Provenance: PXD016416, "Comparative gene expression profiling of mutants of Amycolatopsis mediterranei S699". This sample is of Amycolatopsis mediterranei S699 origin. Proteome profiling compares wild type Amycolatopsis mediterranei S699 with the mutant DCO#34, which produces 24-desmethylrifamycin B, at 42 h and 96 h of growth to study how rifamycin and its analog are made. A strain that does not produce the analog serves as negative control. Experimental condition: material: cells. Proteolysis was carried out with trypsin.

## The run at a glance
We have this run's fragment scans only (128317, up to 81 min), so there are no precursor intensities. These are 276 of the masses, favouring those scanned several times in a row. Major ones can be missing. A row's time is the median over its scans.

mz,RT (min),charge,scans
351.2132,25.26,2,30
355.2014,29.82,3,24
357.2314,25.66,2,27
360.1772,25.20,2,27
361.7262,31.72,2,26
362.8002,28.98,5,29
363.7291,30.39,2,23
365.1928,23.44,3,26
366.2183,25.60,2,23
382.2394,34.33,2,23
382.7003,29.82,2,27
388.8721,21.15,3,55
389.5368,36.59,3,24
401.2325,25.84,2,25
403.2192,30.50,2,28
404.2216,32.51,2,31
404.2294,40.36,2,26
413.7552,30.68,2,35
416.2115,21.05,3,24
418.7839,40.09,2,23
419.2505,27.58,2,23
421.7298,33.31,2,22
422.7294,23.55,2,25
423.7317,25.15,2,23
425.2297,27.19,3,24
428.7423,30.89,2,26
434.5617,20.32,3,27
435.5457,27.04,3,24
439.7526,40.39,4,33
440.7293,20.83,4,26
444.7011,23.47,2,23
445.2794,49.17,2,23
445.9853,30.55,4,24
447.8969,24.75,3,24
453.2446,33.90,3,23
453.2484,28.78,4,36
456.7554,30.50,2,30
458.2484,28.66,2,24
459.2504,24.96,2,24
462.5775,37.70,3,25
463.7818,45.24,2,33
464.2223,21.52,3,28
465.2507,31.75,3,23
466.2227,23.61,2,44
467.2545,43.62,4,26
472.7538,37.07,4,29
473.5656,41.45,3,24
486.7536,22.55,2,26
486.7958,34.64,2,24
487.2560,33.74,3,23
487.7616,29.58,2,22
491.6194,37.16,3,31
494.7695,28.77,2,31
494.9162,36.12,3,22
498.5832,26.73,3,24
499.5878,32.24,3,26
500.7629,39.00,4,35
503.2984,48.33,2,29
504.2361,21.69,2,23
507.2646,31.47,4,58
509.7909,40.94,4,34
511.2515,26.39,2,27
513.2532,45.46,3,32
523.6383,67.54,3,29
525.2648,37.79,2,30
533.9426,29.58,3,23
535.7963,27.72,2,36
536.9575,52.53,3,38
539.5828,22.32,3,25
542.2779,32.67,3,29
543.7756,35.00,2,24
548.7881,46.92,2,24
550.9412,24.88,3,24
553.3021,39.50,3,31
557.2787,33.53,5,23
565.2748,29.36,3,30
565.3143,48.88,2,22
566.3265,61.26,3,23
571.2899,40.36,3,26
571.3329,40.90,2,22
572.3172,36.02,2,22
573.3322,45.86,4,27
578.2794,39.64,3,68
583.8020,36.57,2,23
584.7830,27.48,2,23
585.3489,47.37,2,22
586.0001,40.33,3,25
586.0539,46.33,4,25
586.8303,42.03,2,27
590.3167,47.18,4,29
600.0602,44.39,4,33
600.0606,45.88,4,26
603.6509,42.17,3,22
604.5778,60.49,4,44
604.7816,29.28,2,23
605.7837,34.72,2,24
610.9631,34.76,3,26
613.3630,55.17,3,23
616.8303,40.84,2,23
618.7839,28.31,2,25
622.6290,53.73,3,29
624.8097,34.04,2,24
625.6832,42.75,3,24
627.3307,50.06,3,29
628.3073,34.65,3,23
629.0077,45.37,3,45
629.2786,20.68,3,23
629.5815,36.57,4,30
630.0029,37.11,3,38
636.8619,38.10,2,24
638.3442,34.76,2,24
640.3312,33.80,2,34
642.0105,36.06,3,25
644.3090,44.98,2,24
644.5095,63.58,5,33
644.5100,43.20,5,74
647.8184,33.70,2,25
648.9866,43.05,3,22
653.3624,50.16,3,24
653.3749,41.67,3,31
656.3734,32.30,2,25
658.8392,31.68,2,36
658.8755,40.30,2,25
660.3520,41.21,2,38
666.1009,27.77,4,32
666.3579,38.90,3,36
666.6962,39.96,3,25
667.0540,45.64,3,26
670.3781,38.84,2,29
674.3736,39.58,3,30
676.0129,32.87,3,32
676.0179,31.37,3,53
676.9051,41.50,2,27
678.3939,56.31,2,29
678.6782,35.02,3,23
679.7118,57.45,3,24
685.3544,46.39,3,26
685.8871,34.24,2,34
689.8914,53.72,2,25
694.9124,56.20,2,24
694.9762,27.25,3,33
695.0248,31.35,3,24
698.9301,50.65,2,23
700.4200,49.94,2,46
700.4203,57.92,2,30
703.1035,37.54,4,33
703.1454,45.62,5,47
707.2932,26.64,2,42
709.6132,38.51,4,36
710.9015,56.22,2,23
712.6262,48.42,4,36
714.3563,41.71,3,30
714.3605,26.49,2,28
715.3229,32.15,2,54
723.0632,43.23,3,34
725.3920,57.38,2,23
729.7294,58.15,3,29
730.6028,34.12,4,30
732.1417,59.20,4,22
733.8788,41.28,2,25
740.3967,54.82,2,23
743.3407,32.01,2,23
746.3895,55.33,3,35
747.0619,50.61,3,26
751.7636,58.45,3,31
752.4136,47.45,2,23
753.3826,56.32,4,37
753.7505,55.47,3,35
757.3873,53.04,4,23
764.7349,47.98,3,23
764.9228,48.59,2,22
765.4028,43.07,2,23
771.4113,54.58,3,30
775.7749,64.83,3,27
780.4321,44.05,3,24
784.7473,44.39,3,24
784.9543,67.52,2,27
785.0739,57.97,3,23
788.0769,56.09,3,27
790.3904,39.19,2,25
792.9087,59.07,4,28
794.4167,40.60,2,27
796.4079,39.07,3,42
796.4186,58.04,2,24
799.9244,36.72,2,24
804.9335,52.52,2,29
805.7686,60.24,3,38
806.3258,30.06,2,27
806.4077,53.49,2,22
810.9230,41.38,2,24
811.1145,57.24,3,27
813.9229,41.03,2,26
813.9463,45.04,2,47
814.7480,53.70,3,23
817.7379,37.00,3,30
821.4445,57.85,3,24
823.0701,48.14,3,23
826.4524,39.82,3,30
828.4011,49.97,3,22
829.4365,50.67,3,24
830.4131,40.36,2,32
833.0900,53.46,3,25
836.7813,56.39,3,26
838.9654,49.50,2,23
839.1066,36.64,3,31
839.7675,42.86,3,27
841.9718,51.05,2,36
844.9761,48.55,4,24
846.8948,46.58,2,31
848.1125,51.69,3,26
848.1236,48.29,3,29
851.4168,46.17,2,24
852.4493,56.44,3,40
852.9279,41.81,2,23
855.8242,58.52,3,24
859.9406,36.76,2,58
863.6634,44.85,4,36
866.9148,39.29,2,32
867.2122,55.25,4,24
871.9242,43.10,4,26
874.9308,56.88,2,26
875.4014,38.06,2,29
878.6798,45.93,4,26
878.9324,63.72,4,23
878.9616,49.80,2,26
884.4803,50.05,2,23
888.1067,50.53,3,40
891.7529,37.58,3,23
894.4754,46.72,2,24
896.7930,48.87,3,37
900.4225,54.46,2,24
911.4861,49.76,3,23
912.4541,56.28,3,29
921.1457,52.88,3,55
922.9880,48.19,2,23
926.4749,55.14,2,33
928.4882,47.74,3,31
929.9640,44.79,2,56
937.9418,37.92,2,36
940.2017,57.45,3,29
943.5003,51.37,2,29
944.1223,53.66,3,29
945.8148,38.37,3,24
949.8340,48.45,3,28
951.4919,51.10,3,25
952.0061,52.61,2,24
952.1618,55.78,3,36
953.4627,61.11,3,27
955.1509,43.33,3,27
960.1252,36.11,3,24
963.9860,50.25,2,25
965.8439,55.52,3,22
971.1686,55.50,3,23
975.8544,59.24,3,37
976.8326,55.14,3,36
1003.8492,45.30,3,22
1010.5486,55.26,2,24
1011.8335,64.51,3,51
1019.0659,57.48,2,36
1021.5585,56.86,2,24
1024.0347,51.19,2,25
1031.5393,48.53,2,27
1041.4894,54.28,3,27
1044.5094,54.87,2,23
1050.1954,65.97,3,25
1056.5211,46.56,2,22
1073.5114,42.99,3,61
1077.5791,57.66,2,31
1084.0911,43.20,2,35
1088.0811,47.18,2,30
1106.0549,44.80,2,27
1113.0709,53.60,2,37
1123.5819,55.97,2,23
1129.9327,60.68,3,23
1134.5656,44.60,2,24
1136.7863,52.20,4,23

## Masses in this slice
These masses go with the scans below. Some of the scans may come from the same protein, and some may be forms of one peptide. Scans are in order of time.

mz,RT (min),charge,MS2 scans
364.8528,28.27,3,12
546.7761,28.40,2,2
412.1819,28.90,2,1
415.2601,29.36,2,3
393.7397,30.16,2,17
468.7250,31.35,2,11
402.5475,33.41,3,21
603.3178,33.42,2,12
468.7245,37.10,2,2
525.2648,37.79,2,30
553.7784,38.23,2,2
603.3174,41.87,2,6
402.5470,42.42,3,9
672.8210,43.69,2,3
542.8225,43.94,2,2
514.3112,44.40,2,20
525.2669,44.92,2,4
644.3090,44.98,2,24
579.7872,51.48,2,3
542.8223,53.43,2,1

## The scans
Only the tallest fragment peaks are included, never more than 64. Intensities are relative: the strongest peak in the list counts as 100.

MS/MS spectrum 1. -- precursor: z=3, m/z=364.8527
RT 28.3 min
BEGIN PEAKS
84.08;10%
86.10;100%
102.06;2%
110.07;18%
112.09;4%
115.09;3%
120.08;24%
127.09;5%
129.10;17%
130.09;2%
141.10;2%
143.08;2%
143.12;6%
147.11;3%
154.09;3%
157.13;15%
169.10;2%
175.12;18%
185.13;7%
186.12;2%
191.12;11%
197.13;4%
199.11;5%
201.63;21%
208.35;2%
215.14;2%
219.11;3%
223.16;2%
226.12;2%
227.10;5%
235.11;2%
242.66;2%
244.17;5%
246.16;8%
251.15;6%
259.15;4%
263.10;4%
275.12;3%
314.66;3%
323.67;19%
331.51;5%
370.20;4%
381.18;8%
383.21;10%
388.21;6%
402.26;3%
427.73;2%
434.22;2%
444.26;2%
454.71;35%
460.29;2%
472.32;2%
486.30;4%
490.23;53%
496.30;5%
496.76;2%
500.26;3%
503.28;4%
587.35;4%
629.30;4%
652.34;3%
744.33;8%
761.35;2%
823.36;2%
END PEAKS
Assigned peaks: 175.12 = y1 +R; 402.26 = y3 +AR; 201.63 = y3++; 259.15 = y4++ +D; 323.67 = y5++ +E; 761.35 = y6 +D; 381.18 = y6++; 454.71 = y7++ +F; 490.23 = y8++ +A; 185.13 = b2 +IA; 500.26 = y4-NH3; 629.30 = y5-NH3; 314.66 = y5-H2O++; 744.33 = b7-H2O; 157.13 = a2; 191.12 = AF-CO internal; 219.11 = AF internal; 263.10 = FD internal; 86.10 = L/I immonium; 102.06 = E immonium; 112.09 = R-NH3 immonium; 120.08 = F immonium
Possible peptides: {"IAFDEDARR": "95%"}

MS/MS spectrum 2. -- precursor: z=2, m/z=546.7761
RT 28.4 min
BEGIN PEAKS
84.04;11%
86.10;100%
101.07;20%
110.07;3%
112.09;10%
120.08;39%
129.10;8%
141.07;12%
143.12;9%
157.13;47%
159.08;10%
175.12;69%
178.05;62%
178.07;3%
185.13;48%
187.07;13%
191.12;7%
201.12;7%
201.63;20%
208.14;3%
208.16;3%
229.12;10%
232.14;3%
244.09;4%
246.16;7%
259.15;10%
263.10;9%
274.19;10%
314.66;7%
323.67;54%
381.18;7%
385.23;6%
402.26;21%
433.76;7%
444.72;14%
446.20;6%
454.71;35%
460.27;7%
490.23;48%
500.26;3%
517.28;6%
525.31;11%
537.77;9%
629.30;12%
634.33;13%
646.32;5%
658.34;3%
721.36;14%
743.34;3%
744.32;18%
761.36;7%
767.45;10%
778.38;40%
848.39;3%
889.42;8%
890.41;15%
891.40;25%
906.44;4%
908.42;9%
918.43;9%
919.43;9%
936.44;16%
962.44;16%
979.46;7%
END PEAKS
Same neutral mass as scan 1, in a different charge state and at about the same time. Shared peaks include that scan's y1, y3, y4++, y5++, y6, y6++, y7++ and y8++.
Assigned peaks: 175.12 = y1 +R; 402.26 = y3 +AR; 517.28 = y4 +D; 259.15 = y4++; 646.32 = y5 +E; 323.67 = y5++; 761.36 = y6 +D; 381.18 = y6++; 908.42 = y7 +F; 454.71 = y7++; 979.46 = y8 +A; 490.23 = y8++; 185.13 = b2 +IA; 918.43 = b8; 385.23 = y3-NH3; 500.26 = y4-NH3; 629.30 = y5-NH3; 314.66 = y5-H2O++; 743.34 = y6-H2O; 890.41 = y7-H2O; 891.40 = y7-NH3; 446.20 = y7-NH3++; 962.44 = y8-NH3; 744.32 = b7-H2O; 157.13 = a2; 537.77 = parent-H2O++; 159.08 = DA-CO internal; 187.07 = DA internal; 263.10 = FD internal; 84.04 = E-H2O immonium; 86.10 = L/I immonium; 112.09 = R-NH3 immonium; 120.08 = F immonium; 919.43 = b8 isotope
Possible peptides: {"IAFDEDARR": "85%", "IAFDEDRAR": "15%"}
The order of two neighbouring residues is in doubt.

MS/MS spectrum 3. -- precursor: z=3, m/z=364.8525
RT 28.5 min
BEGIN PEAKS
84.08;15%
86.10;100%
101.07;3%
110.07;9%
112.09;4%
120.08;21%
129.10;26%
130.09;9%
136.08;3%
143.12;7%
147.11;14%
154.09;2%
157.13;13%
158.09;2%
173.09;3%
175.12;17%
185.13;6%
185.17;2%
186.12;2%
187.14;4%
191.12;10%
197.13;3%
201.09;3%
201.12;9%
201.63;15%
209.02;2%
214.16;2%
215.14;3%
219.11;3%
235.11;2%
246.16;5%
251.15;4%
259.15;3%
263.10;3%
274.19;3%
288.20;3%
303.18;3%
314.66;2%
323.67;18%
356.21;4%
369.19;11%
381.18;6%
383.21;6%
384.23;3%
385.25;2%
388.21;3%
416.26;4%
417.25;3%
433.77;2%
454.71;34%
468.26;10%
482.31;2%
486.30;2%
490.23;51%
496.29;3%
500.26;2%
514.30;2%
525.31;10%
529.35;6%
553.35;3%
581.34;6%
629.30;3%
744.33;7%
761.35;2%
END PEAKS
Same precursor as scan 1 and at about the same time. The peaks in common include that scan's y1, y3++, y4++, y5++, y6, y6++, y7++ and y8++.
Assigned peaks: 175.12 = y1 +R; 201.63 = y3++ +AR; 259.15 = y4++ +D; 323.67 = y5++ +E; 761.35 = y6 +D; 381.18 = y6++; 454.71 = y7++ +F; 490.23 = y8++ +A; 185.13 = b2 +IA; 158.09 = y1-NH3; 500.26 = y4-NH3; 629.30 = y5-NH3; 314.66 = y5-H2O++; 157.13 = a2; 191.12 = AF-CO internal; 219.11 = AF internal; 235.11 = FD-CO internal; 263.10 = FD internal; 86.10 = L/I immonium; 112.09 = R-NH3 immonium; 120.08 = F immonium
Possible peptides: {"IAFDEDARR": "95%"}

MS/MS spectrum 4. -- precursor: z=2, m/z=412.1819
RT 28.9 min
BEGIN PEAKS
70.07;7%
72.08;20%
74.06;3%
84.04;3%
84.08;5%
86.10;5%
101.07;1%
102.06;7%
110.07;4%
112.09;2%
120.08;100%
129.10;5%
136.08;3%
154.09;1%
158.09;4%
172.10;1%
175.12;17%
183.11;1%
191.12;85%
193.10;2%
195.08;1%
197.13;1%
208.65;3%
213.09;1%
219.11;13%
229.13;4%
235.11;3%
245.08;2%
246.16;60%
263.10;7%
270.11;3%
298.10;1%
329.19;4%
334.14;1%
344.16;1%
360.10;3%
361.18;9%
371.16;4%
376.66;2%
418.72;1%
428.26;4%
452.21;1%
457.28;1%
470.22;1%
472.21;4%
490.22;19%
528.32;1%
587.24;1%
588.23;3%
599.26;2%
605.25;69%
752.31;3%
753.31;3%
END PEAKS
Assigned peaks: 175.12 = y1 +R; 246.16 = y2 +A; 361.18 = y3 +D; 490.22 = y4 +E; 605.25 = y5 +D; 752.31 = y6 +F; 376.66 = y6++; 219.11 = b2 +AF; 334.14 = b3 +D; 158.09 = y1-NH3; 229.13 = y2-NH3; 344.16 = y3-NH3; 472.21 = y4-H2O; 587.24 = y5-H2O; 588.23 = y5-NH3; 191.12 = a2; 235.11 = FD-CO internal; 245.08 = DE internal; 263.10 = FD internal; 360.10 = DED internal; 84.04 = E-H2O immonium; 102.06 = E immonium; 112.09 = R-NH3 immonium; 120.08 = F immonium
Possible peptides: {"AFDEDAR": "99%"}

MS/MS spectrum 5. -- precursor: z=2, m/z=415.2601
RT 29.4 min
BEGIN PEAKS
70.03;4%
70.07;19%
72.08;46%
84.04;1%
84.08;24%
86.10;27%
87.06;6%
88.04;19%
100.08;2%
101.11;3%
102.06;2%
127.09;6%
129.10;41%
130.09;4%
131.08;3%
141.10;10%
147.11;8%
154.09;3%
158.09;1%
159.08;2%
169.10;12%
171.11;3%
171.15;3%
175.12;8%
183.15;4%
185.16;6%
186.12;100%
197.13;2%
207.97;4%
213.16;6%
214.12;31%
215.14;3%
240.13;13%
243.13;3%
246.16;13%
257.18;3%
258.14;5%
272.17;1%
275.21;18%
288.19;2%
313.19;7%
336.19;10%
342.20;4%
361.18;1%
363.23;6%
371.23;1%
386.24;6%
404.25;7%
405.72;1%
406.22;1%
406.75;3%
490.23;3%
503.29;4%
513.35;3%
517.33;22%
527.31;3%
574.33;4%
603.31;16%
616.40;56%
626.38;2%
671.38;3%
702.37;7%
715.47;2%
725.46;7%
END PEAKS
Assigned peaks: 147.11 = y1 +K; 275.21 = y2 +K; 404.25 = y3 +E; 517.33 = y4 +L; 616.40 = y5 +V; 715.47 = y6 +V; 214.12 = b2 +NV; 313.19 = b3 +V; 129.10 = y1-H2O; 130.09 = y1-NH3; 386.24 = y3-H2O; 87.06 = a1; 186.12 = a2; 406.75 = parent-NH3++; 185.16 = VL-CO internal; 213.16 = VL internal; 215.14 = LE-CO internal; 240.13 = EK-H2O internal; 243.13 = LE internal; 258.14 = EK internal; 342.20 = VLE internal; 371.23 = LEK internal; 72.08 = V immonium; 84.04 = E-H2O immonium; 84.08 = K-NH3 immonium; 86.10 = L/I immonium; 101.11 = K immonium; 102.06 = E immonium
Possible peptides: {"NVVLEKK": "99%"}

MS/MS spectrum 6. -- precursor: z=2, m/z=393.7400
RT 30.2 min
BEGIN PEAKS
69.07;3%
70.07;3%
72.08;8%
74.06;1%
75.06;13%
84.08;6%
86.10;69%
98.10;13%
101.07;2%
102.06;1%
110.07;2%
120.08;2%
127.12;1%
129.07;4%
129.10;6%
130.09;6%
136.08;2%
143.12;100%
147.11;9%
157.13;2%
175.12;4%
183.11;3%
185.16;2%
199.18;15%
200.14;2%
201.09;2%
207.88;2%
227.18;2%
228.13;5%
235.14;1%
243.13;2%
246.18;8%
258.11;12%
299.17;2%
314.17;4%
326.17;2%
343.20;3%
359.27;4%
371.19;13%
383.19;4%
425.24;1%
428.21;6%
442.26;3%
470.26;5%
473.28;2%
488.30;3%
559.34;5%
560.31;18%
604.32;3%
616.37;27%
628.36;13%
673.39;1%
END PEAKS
Assigned peaks: 147.11 = y1 +K; 246.18 = y2 +V; 359.27 = y3 +L; 488.30 = y4 +E; 559.34 = y5 +A; 616.37 = y6 +G; 228.13 = b2 +(cam)-IG; 299.17 = b3 +A; 428.21 = b4 +E; 129.10 = y1-H2O; 130.09 = y1-NH3; 143.12 = a1; 200.14 = a2; 101.07 = GA-CO internal; 129.07 = GA internal; 201.09 = AE internal; 243.13 = EL internal; 258.11 = GAE internal; 314.17 = AEL internal; 371.19 = GAEL internal; 72.08 = V immonium; 84.08 = K-NH3 immonium; 86.10 = L/I immonium; 102.06 = E immonium
Possible peptides: {"(cam)-IGAELVK": "75%"}

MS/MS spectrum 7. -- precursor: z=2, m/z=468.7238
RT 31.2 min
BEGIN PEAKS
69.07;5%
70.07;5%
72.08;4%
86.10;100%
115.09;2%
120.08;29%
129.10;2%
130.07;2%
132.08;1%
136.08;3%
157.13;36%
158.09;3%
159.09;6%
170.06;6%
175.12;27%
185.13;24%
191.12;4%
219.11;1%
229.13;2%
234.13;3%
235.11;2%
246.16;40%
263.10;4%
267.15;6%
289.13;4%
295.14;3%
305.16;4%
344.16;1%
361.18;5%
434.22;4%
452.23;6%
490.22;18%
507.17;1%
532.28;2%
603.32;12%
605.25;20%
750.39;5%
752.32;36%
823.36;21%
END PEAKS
Compared with scan 4, this peptide measures about 113.08 Da heavier. Recurring here: that scan's y1, y2, y3, y4, y5 and y6.
Assigned peaks: 175.12 = y1 +R; 246.16 = y2 +A; 361.18 = y3 +D; 490.22 = y4 +E; 605.25 = y5 +D; 752.32 = y6 +F; 823.36 = y7 +A; 185.13 = b2 +IA; 158.09 = y1-NH3; 229.13 = y2-NH3; 344.16 = y3-NH3; 157.13 = a2; 191.12 = AF-CO internal; 219.11 = AF internal; 235.11 = FD-CO internal; 263.10 = FD internal; 507.17 = FDED internal; 86.10 = L/I immonium; 120.08 = F immonium
Possible peptides: {"IAFDEDAR": "99%"}

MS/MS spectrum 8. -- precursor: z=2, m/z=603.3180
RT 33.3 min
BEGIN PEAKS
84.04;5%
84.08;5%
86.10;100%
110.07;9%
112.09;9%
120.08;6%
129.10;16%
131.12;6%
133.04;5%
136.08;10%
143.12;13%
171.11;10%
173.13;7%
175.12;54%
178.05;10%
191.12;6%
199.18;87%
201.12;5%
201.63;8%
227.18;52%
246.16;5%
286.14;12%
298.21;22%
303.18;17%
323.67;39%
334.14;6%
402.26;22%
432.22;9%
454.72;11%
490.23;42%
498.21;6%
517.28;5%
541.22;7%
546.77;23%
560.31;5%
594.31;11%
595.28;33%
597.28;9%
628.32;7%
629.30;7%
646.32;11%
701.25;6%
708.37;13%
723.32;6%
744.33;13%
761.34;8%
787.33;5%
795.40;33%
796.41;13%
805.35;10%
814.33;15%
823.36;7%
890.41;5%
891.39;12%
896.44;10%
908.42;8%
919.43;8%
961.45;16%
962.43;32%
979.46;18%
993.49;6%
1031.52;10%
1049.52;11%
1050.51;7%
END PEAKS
Relative to scan 2, this peptide measures about 113.08 Da heavier. The peaks in common include scan 2's y4, y5, y5++, y6, y7, y7++, y8 and y8++. Shifted by that mass: that scan's b2 to 298.21 (b3 here), b8 to 1031.52 (b9 here).
Assigned peaks: 175.12 = y1 +R; 402.26 = y3 +AR; 517.28 = y4 +D; 646.32 = y5 +E; 323.67 = y5++; 761.34 = y6 +D; 908.42 = y7 +F; 454.72 = y7++; 979.46 = y8 +A; 490.23 = y8++; 546.77 = y9++ +I; 227.18 = b2 +LI; 298.21 = b3 +A; 560.31 = b5 +FD; 1031.52 = b9; 628.32 = y5-H2O; 629.30 = y5-NH3; 744.33 = y6-NH3; 890.41 = y7-H2O; 891.39 = y7-NH3; 961.45 = y8-H2O; 962.43 = y8-NH3; 199.18 = a2; 594.31 = parent-H2O++; 334.14 = AFD internal; 84.04 = E-H2O immonium; 86.10 = L/I immonium; 112.09 = R-NH3 immonium; 120.08 = F immonium
Possible peptides: {"LIAFDEDARR": "99%"}

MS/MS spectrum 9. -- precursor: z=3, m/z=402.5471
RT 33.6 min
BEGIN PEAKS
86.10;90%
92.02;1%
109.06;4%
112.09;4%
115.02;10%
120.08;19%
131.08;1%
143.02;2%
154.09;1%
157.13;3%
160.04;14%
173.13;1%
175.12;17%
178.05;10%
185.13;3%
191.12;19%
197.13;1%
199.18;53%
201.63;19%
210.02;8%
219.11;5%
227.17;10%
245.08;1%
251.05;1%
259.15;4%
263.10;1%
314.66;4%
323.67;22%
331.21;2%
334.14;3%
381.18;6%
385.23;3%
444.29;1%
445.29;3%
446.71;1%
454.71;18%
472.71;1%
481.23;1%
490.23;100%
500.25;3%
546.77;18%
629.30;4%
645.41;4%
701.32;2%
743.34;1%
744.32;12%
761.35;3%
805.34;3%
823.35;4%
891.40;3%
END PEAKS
Same neutral mass as scan 8, at another charge and at about the same time. Recurring here: that scan's b2, y1, y5++, y6, y7++, y8++ and y9++.
Assigned peaks: 175.12 = y1 +R; 201.63 = y3++ +AR; 259.15 = y4++ +D; 323.67 = y5++ +E; 761.35 = y6 +D; 381.18 = y6++; 454.71 = y7++ +F; 490.23 = y8++ +A; 546.77 = y9++ +I; 227.17 = b2 +LI; 385.23 = y3-NH3; 500.25 = y4-NH3; 629.30 = y5-NH3; 314.66 = y5-H2O++; 743.34 = y6-H2O; 744.32 = y6-NH3; 891.40 = y7-NH3; 481.23 = y8-H2O++; 199.18 = a2; 157.13 = IA-CO internal; 185.13 = IA internal; 191.12 = AF-CO internal; 219.11 = AF internal; 245.08 = DE internal; 263.10 = FD internal; 334.14 = AFD internal; 86.10 = L/I immonium; 112.09 = R-NH3 immonium; 120.08 = F immonium
Possible peptides: {"LIAFDEDARR": "99%"}

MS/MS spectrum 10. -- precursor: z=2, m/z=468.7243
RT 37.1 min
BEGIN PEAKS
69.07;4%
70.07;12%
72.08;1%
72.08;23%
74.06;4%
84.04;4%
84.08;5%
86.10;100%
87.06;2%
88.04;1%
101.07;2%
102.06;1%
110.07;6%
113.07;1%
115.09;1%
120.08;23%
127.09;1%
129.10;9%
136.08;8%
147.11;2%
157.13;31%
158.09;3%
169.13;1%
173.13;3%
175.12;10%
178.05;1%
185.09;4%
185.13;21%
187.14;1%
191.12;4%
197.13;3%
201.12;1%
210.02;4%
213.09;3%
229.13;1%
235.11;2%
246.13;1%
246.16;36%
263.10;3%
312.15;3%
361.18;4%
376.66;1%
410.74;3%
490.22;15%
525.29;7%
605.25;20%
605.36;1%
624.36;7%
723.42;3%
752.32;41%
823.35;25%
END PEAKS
Same precursor as scan 7, but 6 min later. Shared peaks include scan 7's b2, y1, y2, y3, y4, y5, y6 and y7.
Assigned peaks: 175.12 = y1 +R; 246.16 = y2 +A; 361.18 = y3 +D; 490.22 = y4 +E; 605.25 = y5 +D; 752.32 = y6 +F; 823.35 = y7 +A; 185.13 = b2 +IA; 158.09 = y1-NH3; 229.13 = y2-NH3; 157.13 = a2; 235.11 = FD-CO internal; 263.10 = FD internal; 84.04 = E-H2O immonium; 86.10 = L/I immonium; 88.04 = D immonium; 102.06 = E immonium; 120.08 = F immonium
Possible peptides: {"IAFDEDAR": "99%"}

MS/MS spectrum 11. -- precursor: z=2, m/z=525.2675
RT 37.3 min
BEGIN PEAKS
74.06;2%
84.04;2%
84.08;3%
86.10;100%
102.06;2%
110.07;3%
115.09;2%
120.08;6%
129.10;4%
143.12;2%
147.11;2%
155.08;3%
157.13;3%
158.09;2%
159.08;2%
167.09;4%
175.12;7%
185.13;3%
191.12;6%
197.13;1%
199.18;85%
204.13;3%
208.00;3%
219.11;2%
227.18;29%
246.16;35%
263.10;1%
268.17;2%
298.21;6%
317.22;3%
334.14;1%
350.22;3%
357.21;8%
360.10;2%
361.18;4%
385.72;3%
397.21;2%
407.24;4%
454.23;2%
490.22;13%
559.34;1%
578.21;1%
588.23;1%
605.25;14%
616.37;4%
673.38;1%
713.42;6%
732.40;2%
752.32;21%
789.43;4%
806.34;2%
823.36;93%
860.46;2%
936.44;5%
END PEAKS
Relative to scan 10, the neutral mass is about 113.09 Da heavier. Shared peaks include that scan's y1, y2, y3, y4, y5, y6 and y7. Shifted by that mass: that scan's b2 to 298.21 (b3 here).
Assigned peaks: 175.12 = y1 +R; 246.16 = y2 +A; 361.18 = y3 +D; 490.22 = y4 +E; 605.25 = y5 +D; 752.32 = y6 +F; 823.36 = y7 +A; 936.44 = y8 +I; 227.18 = b2 +LI; 298.21 = b3 +A; 158.09 = y1-NH3; 588.23 = y5-NH3; 199.18 = a2; 157.13 = IA-CO internal; 185.13 = IA internal; 191.12 = AF-CO internal; 219.11 = AF internal; 263.10 = FD internal; 334.14 = AFD internal; 360.10 = DED internal; 84.04 = E-H2O immonium; 86.10 = L/I immonium; 102.06 = E immonium; 120.08 = F immonium
Possible peptides: {"LIAFDEDAR": "99%"}

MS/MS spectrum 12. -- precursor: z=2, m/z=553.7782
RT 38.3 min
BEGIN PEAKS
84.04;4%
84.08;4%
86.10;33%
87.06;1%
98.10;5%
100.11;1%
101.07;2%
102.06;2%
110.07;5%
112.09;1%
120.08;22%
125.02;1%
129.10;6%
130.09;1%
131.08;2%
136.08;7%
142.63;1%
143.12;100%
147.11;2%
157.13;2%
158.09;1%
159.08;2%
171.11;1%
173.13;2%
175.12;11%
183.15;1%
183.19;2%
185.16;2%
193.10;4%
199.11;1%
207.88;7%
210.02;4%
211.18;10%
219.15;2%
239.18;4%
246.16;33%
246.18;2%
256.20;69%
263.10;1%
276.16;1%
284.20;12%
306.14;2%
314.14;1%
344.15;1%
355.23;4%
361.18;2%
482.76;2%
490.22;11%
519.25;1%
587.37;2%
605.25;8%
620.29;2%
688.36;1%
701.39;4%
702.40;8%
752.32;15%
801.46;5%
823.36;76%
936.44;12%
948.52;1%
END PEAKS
Compared with scan 11, this peptide measures about 57.02 Da heavier. The peaks in common include that scan's y1, y2, y3, y4, y5, y6, y7 and y8. Moved by the same mass: that scan's b2 to 284.20, b3 to 355.23.
Assigned peaks: 175.12 = y1 +R; 246.16 = y2 +A; 361.18 = y3 +D; 490.22 = y4 +E; 605.25 = y5 +D; 752.32 = y6 +F; 823.36 = y7 +A; 936.44 = y8 +I; 171.11 = b1 +(cam)-L; 284.20 = b2 +I; 355.23 = b3 +A; 158.09 = y1-NH3; 344.15 = y3-NH3; 143.12 = a1; 256.20 = a2; 263.10 = FD internal; 84.04 = E-H2O immonium; 86.10 = L/I immonium; 102.06 = E immonium; 112.09 = R-NH3 immonium; 120.08 = F immonium
Possible peptides: {"(cam)-LIAFDEDAR": "85%"}

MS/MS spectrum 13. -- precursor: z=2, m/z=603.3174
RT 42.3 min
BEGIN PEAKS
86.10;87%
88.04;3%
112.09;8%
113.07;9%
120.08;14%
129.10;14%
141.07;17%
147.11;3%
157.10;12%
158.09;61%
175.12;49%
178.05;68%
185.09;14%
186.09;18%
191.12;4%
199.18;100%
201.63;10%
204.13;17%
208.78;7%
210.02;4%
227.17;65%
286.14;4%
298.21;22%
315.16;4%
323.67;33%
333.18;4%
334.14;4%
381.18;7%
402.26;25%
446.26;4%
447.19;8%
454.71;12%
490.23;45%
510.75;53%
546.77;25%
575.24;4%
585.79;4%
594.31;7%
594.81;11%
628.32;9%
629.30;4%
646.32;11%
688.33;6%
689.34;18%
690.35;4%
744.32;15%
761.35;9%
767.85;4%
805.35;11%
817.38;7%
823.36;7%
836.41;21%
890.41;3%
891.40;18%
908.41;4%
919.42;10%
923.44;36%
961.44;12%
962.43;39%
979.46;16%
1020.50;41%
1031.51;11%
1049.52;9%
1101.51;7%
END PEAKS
Same neutral mass as scan 9, in a different charge state, but 9 min later. Recurring here: scan 9's b2, y1, y5++, y6, y6++, y7++, y8++ and y9++.
Assigned peaks: 175.12 = y1 +R; 402.26 = y3 +AR; 646.32 = y5 +ED; 323.67 = y5++; 761.35 = y6 +D; 381.18 = y6++; 908.41 = y7 +F; 454.71 = y7++; 979.46 = y8 +A; 490.23 = y8++; 546.77 = y9++ +I; 227.17 = b2 +LI; 298.21 = b3 +A; 1031.51 = b9; 158.09 = y1-NH3; 628.32 = y5-H2O; 629.30 = y5-NH3; 744.32 = y6-NH3; 890.41 = y7-H2O; 891.40 = y7-NH3; 961.44 = y8-H2O; 962.43 = y8-NH3; 199.18 = a2; 594.31 = parent-H2O++; 594.81 = parent-NH3++; 334.14 = AFD internal; 86.10 = L/I immonium; 88.04 = D immonium; 112.09 = R-NH3 immonium; 120.08 = F immonium
Possible peptides: {"LIAFDEDARR": "99%"}
Probably mixed in: NAPSFDQLEGK [z=2] - 147.11 = y1; 186.09 = b2; 204.13 = y2; 333.18 = y3; 446.26 = y4; 836.41 = y7; 923.44 = y8; 1020.50 = y9

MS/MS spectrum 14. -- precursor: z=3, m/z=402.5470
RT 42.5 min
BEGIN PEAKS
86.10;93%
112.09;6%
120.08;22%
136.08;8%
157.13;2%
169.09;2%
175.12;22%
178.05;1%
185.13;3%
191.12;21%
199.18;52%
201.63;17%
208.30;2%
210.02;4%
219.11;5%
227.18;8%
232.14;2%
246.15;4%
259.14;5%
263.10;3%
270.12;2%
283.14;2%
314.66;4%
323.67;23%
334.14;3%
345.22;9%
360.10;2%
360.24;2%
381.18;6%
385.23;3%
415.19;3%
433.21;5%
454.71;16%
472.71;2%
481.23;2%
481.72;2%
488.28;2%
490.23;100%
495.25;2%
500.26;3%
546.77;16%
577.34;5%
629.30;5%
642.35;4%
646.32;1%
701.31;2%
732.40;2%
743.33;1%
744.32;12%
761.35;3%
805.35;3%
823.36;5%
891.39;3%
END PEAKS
The same precursor as scan 9, but 9 min later. Shared peaks include that scan's y3++, y4++, y5++, y6, y6++, y7++, y8++ and y9++.
Assigned peaks: 175.12 = y1 +R; 201.63 = y3++ +AR; 259.14 = y4++ +D; 323.67 = y5++ +E; 761.35 = y6 +D; 381.18 = y6++; 454.71 = y7++ +F; 490.23 = y8++ +A; 546.77 = y9++ +I; 227.18 = b2 +LI; 385.23 = y3-NH3; 500.26 = y4-NH3; 629.30 = y5-NH3; 314.66 = y5-H2O++; 743.33 = y6-H2O; 744.32 = y6-NH3; 891.39 = y7-NH3; 481.23 = y8-H2O++; 481.72 = y8-NH3++; 199.18 = a2; 157.13 = IA-CO internal; 185.13 = IA internal; 191.12 = AF-CO internal; 219.11 = AF internal; 263.10 = FD internal; 334.14 = AFD internal; 360.10 = DED internal; 86.10 = L/I immonium; 112.09 = R-NH3 immonium; 120.08 = F immonium
Possible peptides: {"LIAFDEDARR": "99%"}

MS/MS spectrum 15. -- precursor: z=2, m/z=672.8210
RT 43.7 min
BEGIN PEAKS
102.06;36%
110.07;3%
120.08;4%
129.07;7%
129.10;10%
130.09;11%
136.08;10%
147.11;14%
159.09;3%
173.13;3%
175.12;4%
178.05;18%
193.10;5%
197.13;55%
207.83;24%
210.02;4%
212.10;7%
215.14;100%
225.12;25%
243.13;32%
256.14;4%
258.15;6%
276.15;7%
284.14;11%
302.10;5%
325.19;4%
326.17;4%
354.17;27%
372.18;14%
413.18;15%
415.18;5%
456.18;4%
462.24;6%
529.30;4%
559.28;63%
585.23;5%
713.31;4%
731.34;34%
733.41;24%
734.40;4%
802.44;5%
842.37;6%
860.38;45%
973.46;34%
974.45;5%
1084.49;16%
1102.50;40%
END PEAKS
Assigned peaks: 147.11 = y1 +K; 276.15 = y2 +E; 462.24 = y3 +W; 559.28 = y4 +P; 731.34 = y5 +D(cam); 860.38 = y6 +E; 973.46 = y7 +L; 1102.50 = y8 +E; 243.13 = b2 +EI; 372.18 = b3 +E; 129.10 = y1-H2O; 130.09 = y1-NH3; 258.15 = y2-H2O; 713.31 = y5-H2O; 842.37 = y6-H2O; 1084.49 = y8-H2O; 225.12 = b2-H2O; 354.17 = b3-H2O; 102.06 = a1; 215.14 = a2; 256.14 = PW-CO internal; 284.14 = PW internal; 302.10 = ED(cam) internal; 413.18 = PWE internal; 456.18 = D(cam)PW internal; 585.23 = ED(cam)PW internal; 159.09 = W immonium
Possible peptides: {"EIELED(cam)PWEK": "75%"}

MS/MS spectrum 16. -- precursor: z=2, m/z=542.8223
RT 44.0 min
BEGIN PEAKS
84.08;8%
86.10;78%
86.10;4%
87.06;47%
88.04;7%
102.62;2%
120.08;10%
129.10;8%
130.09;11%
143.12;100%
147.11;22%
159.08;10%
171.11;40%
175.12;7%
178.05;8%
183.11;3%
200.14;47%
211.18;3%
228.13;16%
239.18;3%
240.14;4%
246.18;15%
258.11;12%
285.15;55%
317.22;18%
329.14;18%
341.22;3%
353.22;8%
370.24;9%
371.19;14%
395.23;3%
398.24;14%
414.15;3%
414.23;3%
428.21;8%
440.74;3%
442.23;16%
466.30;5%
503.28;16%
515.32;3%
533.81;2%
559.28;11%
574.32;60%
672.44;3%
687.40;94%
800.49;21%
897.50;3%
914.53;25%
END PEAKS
Assigned peaks: 147.11 = y1 +K; 246.18 = y2 +V; 317.22 = y3 +A; 503.28 = y4 +E(cam); 574.32 = y5 +A; 687.40 = y6 +L; 800.49 = y7 +I; 914.53 = y8 +N; 171.11 = b2 +GL; 285.15 = b3 +N; 398.24 = b4 +I; 129.10 = y1-H2O; 130.09 = y1-NH3; 897.50 = y8-NH3; 143.12 = a2; 370.24 = a4; 533.81 = parent-H2O++; 200.14 = LN-CO internal; 228.13 = LN internal; 258.11 = AE(cam) internal; 329.14 = AE(cam)A internal; 341.22 = LNI internal; 371.19 = LAE(cam) internal; 428.21 = AE(cam)AV internal; 442.23 = LAE(cam)A internal; 84.08 = K-NH3 immonium; 86.10 = L/I immonium; 87.06 = N immonium
Possible peptides: {"GLNILAE(cam)AVK": "90%"}

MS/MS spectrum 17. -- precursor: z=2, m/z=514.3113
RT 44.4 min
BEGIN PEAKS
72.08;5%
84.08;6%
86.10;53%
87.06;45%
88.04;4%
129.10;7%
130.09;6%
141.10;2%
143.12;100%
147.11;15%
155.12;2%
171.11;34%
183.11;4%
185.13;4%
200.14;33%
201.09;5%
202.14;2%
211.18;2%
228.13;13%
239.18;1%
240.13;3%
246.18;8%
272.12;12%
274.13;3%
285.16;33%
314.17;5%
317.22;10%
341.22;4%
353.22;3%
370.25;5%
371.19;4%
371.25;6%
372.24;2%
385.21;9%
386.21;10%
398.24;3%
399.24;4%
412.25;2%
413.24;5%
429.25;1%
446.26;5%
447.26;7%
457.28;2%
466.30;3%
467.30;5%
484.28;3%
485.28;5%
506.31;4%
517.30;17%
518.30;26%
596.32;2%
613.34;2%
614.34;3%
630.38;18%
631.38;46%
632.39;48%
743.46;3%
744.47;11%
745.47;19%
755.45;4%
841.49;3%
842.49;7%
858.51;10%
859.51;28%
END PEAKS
Against scan 16, this peptide measures about 57.02 Da lighter. The peaks in common include that scan's b2, b3, b4, y1, y2 and y3. Shifted by that mass: that scan's y4 to 446.26, y5 to 517.30, y6 to 630.38, y7 to 743.46.
Assigned peaks: 147.11 = y1 +K; 246.18 = y2 +V; 317.22 = y3 +A; 446.26 = y4 +E; 517.30 = y5 +A; 630.38 = y6 +L; 743.46 = y7 +I; 429.25 = y8++ +N; 171.11 = b2 +GL; 285.16 = b3 +N; 398.24 = b4 +I; 129.10 = y1-H2O; 130.09 = y1-NH3; 143.12 = a2; 370.25 = a4; 185.13 = LA internal; 200.14 = LN-CO internal; 201.09 = AE internal; 228.13 = LN internal; 272.12 = AEA internal; 314.17 = LAE internal; 341.22 = LNI internal; 371.19 = AEAV internal; 385.21 = LAEA internal; 72.08 = V immonium; 84.08 = K-NH3 immonium; 86.10 = L/I immonium; 87.06 = N immonium
Possible peptides: {"GLNILAEAVK": "99%"}

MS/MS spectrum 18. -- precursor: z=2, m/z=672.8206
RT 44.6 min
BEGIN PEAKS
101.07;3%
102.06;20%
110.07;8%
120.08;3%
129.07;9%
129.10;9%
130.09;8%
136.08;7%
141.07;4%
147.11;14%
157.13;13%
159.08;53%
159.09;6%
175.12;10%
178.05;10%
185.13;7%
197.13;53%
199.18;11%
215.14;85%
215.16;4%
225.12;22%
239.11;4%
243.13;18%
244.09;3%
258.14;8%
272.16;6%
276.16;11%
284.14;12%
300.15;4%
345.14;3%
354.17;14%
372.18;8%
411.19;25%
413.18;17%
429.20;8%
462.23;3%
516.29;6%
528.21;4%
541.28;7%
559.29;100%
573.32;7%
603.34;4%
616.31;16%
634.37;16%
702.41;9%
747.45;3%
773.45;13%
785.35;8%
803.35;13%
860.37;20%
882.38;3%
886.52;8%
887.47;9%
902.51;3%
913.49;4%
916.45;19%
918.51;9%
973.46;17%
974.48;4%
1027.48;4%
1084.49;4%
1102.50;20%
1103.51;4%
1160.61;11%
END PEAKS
Assigned peaks: 147.11 = y1 +K; 276.16 = y2 +E; 462.23 = y3 +W; 559.29 = y4 +P; 803.35 = y6 +ED; 916.45 = y7 +L; 1102.50 = y8 +E(cam); 243.13 = b2 +EI; 429.20 = b3 +E(cam); 129.10 = y1-H2O; 130.09 = y1-NH3; 258.14 = y2-H2O; 541.28 = y4-H2O; 785.35 = y6-H2O; 1084.49 = y8-H2O; 225.12 = b2-H2O; 411.19 = b3-H2O; 102.06 = a1; 215.14 = a2; 272.16 = IE(cam)-CO internal; 284.14 = PW internal; 300.15 = IE(cam) internal; 413.18 = PWE internal; 528.21 = EDPW internal; 159.09 = W immonium
Possible peptides: {"EIE(cam)LEDPWEK": "65%"}

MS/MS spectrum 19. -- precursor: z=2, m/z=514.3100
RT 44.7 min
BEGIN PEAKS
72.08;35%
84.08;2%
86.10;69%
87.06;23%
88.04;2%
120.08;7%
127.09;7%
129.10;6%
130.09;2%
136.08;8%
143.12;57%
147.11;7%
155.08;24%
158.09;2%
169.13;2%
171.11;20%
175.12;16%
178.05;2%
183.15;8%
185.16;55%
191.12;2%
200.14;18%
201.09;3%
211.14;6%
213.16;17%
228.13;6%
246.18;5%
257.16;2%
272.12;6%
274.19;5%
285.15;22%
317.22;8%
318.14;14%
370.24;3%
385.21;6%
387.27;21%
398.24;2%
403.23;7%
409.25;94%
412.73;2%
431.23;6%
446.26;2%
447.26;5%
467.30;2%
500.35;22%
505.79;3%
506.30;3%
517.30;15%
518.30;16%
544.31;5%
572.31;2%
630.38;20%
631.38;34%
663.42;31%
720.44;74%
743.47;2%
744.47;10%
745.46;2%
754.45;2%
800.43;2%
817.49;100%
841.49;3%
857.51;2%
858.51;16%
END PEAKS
The same precursor as scan 17 and at about the same time. Shared peaks include scan 17's b4, y1, y2, y3, y4, y5, y6 and y7.
Assigned peaks: 147.11 = y1 +K; 246.18 = y2 +V; 317.22 = y3 +A; 446.26 = y4 +E; 517.30 = y5 +A; 630.38 = y6 +L; 743.47 = y7 +I; 857.51 = y8 +N; 171.11 = b2 +GL; 285.15 = b3 +N; 398.24 = b4 +I; 129.10 = y1-H2O; 130.09 = y1-NH3; 143.12 = a2; 257.16 = a3; 370.24 = a4; 272.12 = AEA internal; 385.21 = LAEA internal; 72.08 = V immonium; 84.08 = K-NH3 immonium; 86.10 = L/I immonium; 87.06 = N immonium
Possible peptides: {"GLNILAEAVK": "99%"}

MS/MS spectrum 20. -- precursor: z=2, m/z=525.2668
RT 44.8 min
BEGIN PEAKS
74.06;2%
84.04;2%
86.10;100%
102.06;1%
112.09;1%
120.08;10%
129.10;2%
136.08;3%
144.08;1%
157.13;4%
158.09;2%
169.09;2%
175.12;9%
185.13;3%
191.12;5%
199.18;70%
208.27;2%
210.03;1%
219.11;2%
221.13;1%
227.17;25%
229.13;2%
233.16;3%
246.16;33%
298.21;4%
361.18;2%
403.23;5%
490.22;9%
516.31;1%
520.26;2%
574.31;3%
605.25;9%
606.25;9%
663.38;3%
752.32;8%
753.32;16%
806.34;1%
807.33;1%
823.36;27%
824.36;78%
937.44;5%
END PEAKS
Same precursor as scan 11, but 8 min later. Shared peaks include scan 11's b3, y1, y2, y3, y4, y5, y6 and y7.
Assigned peaks: 175.12 = y1 +R; 246.16 = y2 +A; 361.18 = y3 +D; 490.22 = y4 +E; 605.25 = y5 +D; 752.32 = y6 +F; 823.36 = y7 +A; 227.17 = b2 +LI; 298.21 = b3 +A; 158.09 = y1-NH3; 229.13 = y2-NH3; 199.18 = a2; 157.13 = IA-CO internal; 185.13 = IA internal; 191.12 = AF-CO internal; 219.11 = AF internal; 84.04 = E-H2O immonium; 86.10 = L/I immonium; 102.06 = E immonium; 112.09 = R-NH3 immonium; 120.08 = F immonium
Possible peptides: {"LIAFDEDAR": "99%"}

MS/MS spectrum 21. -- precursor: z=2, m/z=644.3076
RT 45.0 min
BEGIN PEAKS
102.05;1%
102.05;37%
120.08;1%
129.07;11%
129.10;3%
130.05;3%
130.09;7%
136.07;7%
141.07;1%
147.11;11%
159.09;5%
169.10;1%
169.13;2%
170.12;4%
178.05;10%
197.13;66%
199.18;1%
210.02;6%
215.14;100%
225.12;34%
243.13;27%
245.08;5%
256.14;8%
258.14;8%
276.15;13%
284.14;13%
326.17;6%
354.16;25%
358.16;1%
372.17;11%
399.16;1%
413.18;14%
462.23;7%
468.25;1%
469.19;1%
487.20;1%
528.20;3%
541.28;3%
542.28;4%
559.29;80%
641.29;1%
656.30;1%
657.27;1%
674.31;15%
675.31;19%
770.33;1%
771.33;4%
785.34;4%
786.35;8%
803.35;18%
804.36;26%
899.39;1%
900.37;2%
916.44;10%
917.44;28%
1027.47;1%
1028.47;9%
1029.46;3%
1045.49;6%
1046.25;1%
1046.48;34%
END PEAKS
Assigned peaks: 147.11 = y1 +K; 276.15 = y2 +E; 462.23 = y3 +W; 559.29 = y4 +P; 674.31 = y5 +D; 803.35 = y6 +E; 916.44 = y7 +L; 1045.49 = y8 +E; 243.13 = b2 +EI; 372.17 = b3 +E; 129.10 = y1-H2O; 130.09 = y1-NH3; 258.14 = y2-H2O; 541.28 = y4-H2O; 656.30 = y5-H2O; 785.34 = y6-H2O; 1027.47 = y8-H2O; 225.12 = b2-H2O; 354.16 = b3-H2O; 102.05 = a1; 215.14 = a2; 245.08 = ED internal; 256.14 = PW-CO internal; 284.14 = PW internal; 413.18 = PWE internal; 487.20 = ELED internal; 159.09 = W immonium
Possible peptides: {"EIELEDPWEK": "99%"}

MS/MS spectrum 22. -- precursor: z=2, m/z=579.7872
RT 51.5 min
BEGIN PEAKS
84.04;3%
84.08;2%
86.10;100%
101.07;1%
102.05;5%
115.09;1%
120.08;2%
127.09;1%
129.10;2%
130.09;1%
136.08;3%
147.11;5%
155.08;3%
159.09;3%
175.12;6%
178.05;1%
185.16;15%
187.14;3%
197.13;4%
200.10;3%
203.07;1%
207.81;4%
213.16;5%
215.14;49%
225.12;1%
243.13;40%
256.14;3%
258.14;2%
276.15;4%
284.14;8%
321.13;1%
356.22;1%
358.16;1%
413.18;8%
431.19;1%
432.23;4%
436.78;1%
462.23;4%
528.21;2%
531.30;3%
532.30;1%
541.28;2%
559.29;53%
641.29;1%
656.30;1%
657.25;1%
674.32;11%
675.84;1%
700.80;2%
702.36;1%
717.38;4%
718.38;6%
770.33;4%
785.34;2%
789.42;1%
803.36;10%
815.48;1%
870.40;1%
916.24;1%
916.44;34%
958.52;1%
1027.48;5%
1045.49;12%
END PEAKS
Relative to scan 21, the neutral mass is about 129.04 Da lighter. Recurring here: that scan's y1, y2, y3, y4, y5, y6, y7 and y8. Shifted by that mass: scan 21's b3 to 243.13 (b2 here).
Assigned peaks: 147.11 = y1 +K; 276.15 = y2 +E; 462.23 = y3 +W; 559.29 = y4 +P; 674.32 = y5 +D; 803.36 = y6 +E; 916.44 = y7 +L; 1045.49 = y8 +E; 243.13 = b2 +IE; 356.22 = b3 +L; 129.10 = y1-H2O; 130.09 = y1-NH3; 258.14 = y2-H2O; 541.28 = y4-H2O; 656.30 = y5-H2O; 785.34 = y6-H2O; 1027.48 = y8-H2O; 225.12 = b2-H2O; 215.14 = a2; 256.14 = PW-CO internal; 284.14 = PW internal; 358.16 = LED internal; 413.18 = PWE internal; 528.21 = EDPW internal; 84.04 = E-H2O immonium; 84.08 = K-NH3 immonium; 86.10 = L/I immonium; 102.05 = E immonium; 159.09 = W immonium
Possible peptides: {"IELEDPWEK": "99%"}

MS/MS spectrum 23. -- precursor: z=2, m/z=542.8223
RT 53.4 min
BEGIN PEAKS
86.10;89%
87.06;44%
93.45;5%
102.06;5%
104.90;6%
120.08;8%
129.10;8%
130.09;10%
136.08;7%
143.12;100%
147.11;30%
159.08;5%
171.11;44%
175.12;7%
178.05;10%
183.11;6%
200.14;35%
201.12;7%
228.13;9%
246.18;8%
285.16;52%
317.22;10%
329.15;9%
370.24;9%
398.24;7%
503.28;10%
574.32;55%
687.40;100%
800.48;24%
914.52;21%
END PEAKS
The same precursor as scan 16, but 9 min later. Shared peaks include scan 16's b4, y1, y2, y3, y4, y5, y6 and y8.
Assigned peaks: 147.11 = y1 +K; 246.18 = y2 +V; 317.22 = y3 +A; 503.28 = y4 +E(cam); 574.32 = y5 +A; 687.40 = y6 +L; 914.52 = y8 +NI; 171.11 = b2 +GL; 285.16 = b3 +N; 398.24 = b4 +I; 129.10 = y1-H2O; 130.09 = y1-NH3; 143.12 = a2; 370.24 = a4; 200.14 = LN-CO internal; 228.13 = LN internal; 329.15 = AE(cam)A internal; 86.10 = L/I immonium; 87.06 = N immonium
Possible peptides: {"GLNILAE(cam)AVK": "90%"}

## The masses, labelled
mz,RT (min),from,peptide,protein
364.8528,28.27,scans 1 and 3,IAFDEDARR,groEL
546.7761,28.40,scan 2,IAFDEDARR,groEL
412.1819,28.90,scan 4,AFDEDAR,groEL
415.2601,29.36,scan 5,NVVLEKK,groEL
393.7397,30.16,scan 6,(cam)-IGAELVK (uncertain),"groEL, if the peptide is right"
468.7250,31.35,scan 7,IAFDEDAR,groEL
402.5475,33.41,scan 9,LIAFDEDARR,groEL
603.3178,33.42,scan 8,LIAFDEDARR,groEL
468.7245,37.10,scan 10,IAFDEDAR,groEL
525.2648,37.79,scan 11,LIAFDEDAR,groEL
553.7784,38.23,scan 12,(cam)-LIAFDEDAR,groEL
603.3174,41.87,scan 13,LIAFDEDARR,groEL
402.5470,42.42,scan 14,LIAFDEDARR,groEL
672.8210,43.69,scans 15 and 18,EIELED(cam)PWEK (uncertain),"groEL, if the peptide is right"
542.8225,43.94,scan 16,GLNILAE(cam)AVK,groEL
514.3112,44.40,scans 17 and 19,GLNILAEAVK,groEL
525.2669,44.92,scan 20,LIAFDEDAR,groEL
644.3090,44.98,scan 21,EIELEDPWEK,groEL
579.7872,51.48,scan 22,IELEDPWEK,groEL
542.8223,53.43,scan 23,GLNILAE(cam)AVK,groEL

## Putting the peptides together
- Scans 1, 2, 3, 4, 5, 7, 8, 9, 10, 11, 12, 13, 14, 16, 17, 19, 20, 21, 22 and 23: 9 peptides of Chaperonin GroEL (groEL, A0A9R0UDX7). These scans cover residues 4-13, 18-27, 36-42 and 58-67 of its 542 residues. Scans 6, 15 and 18 may belong here too.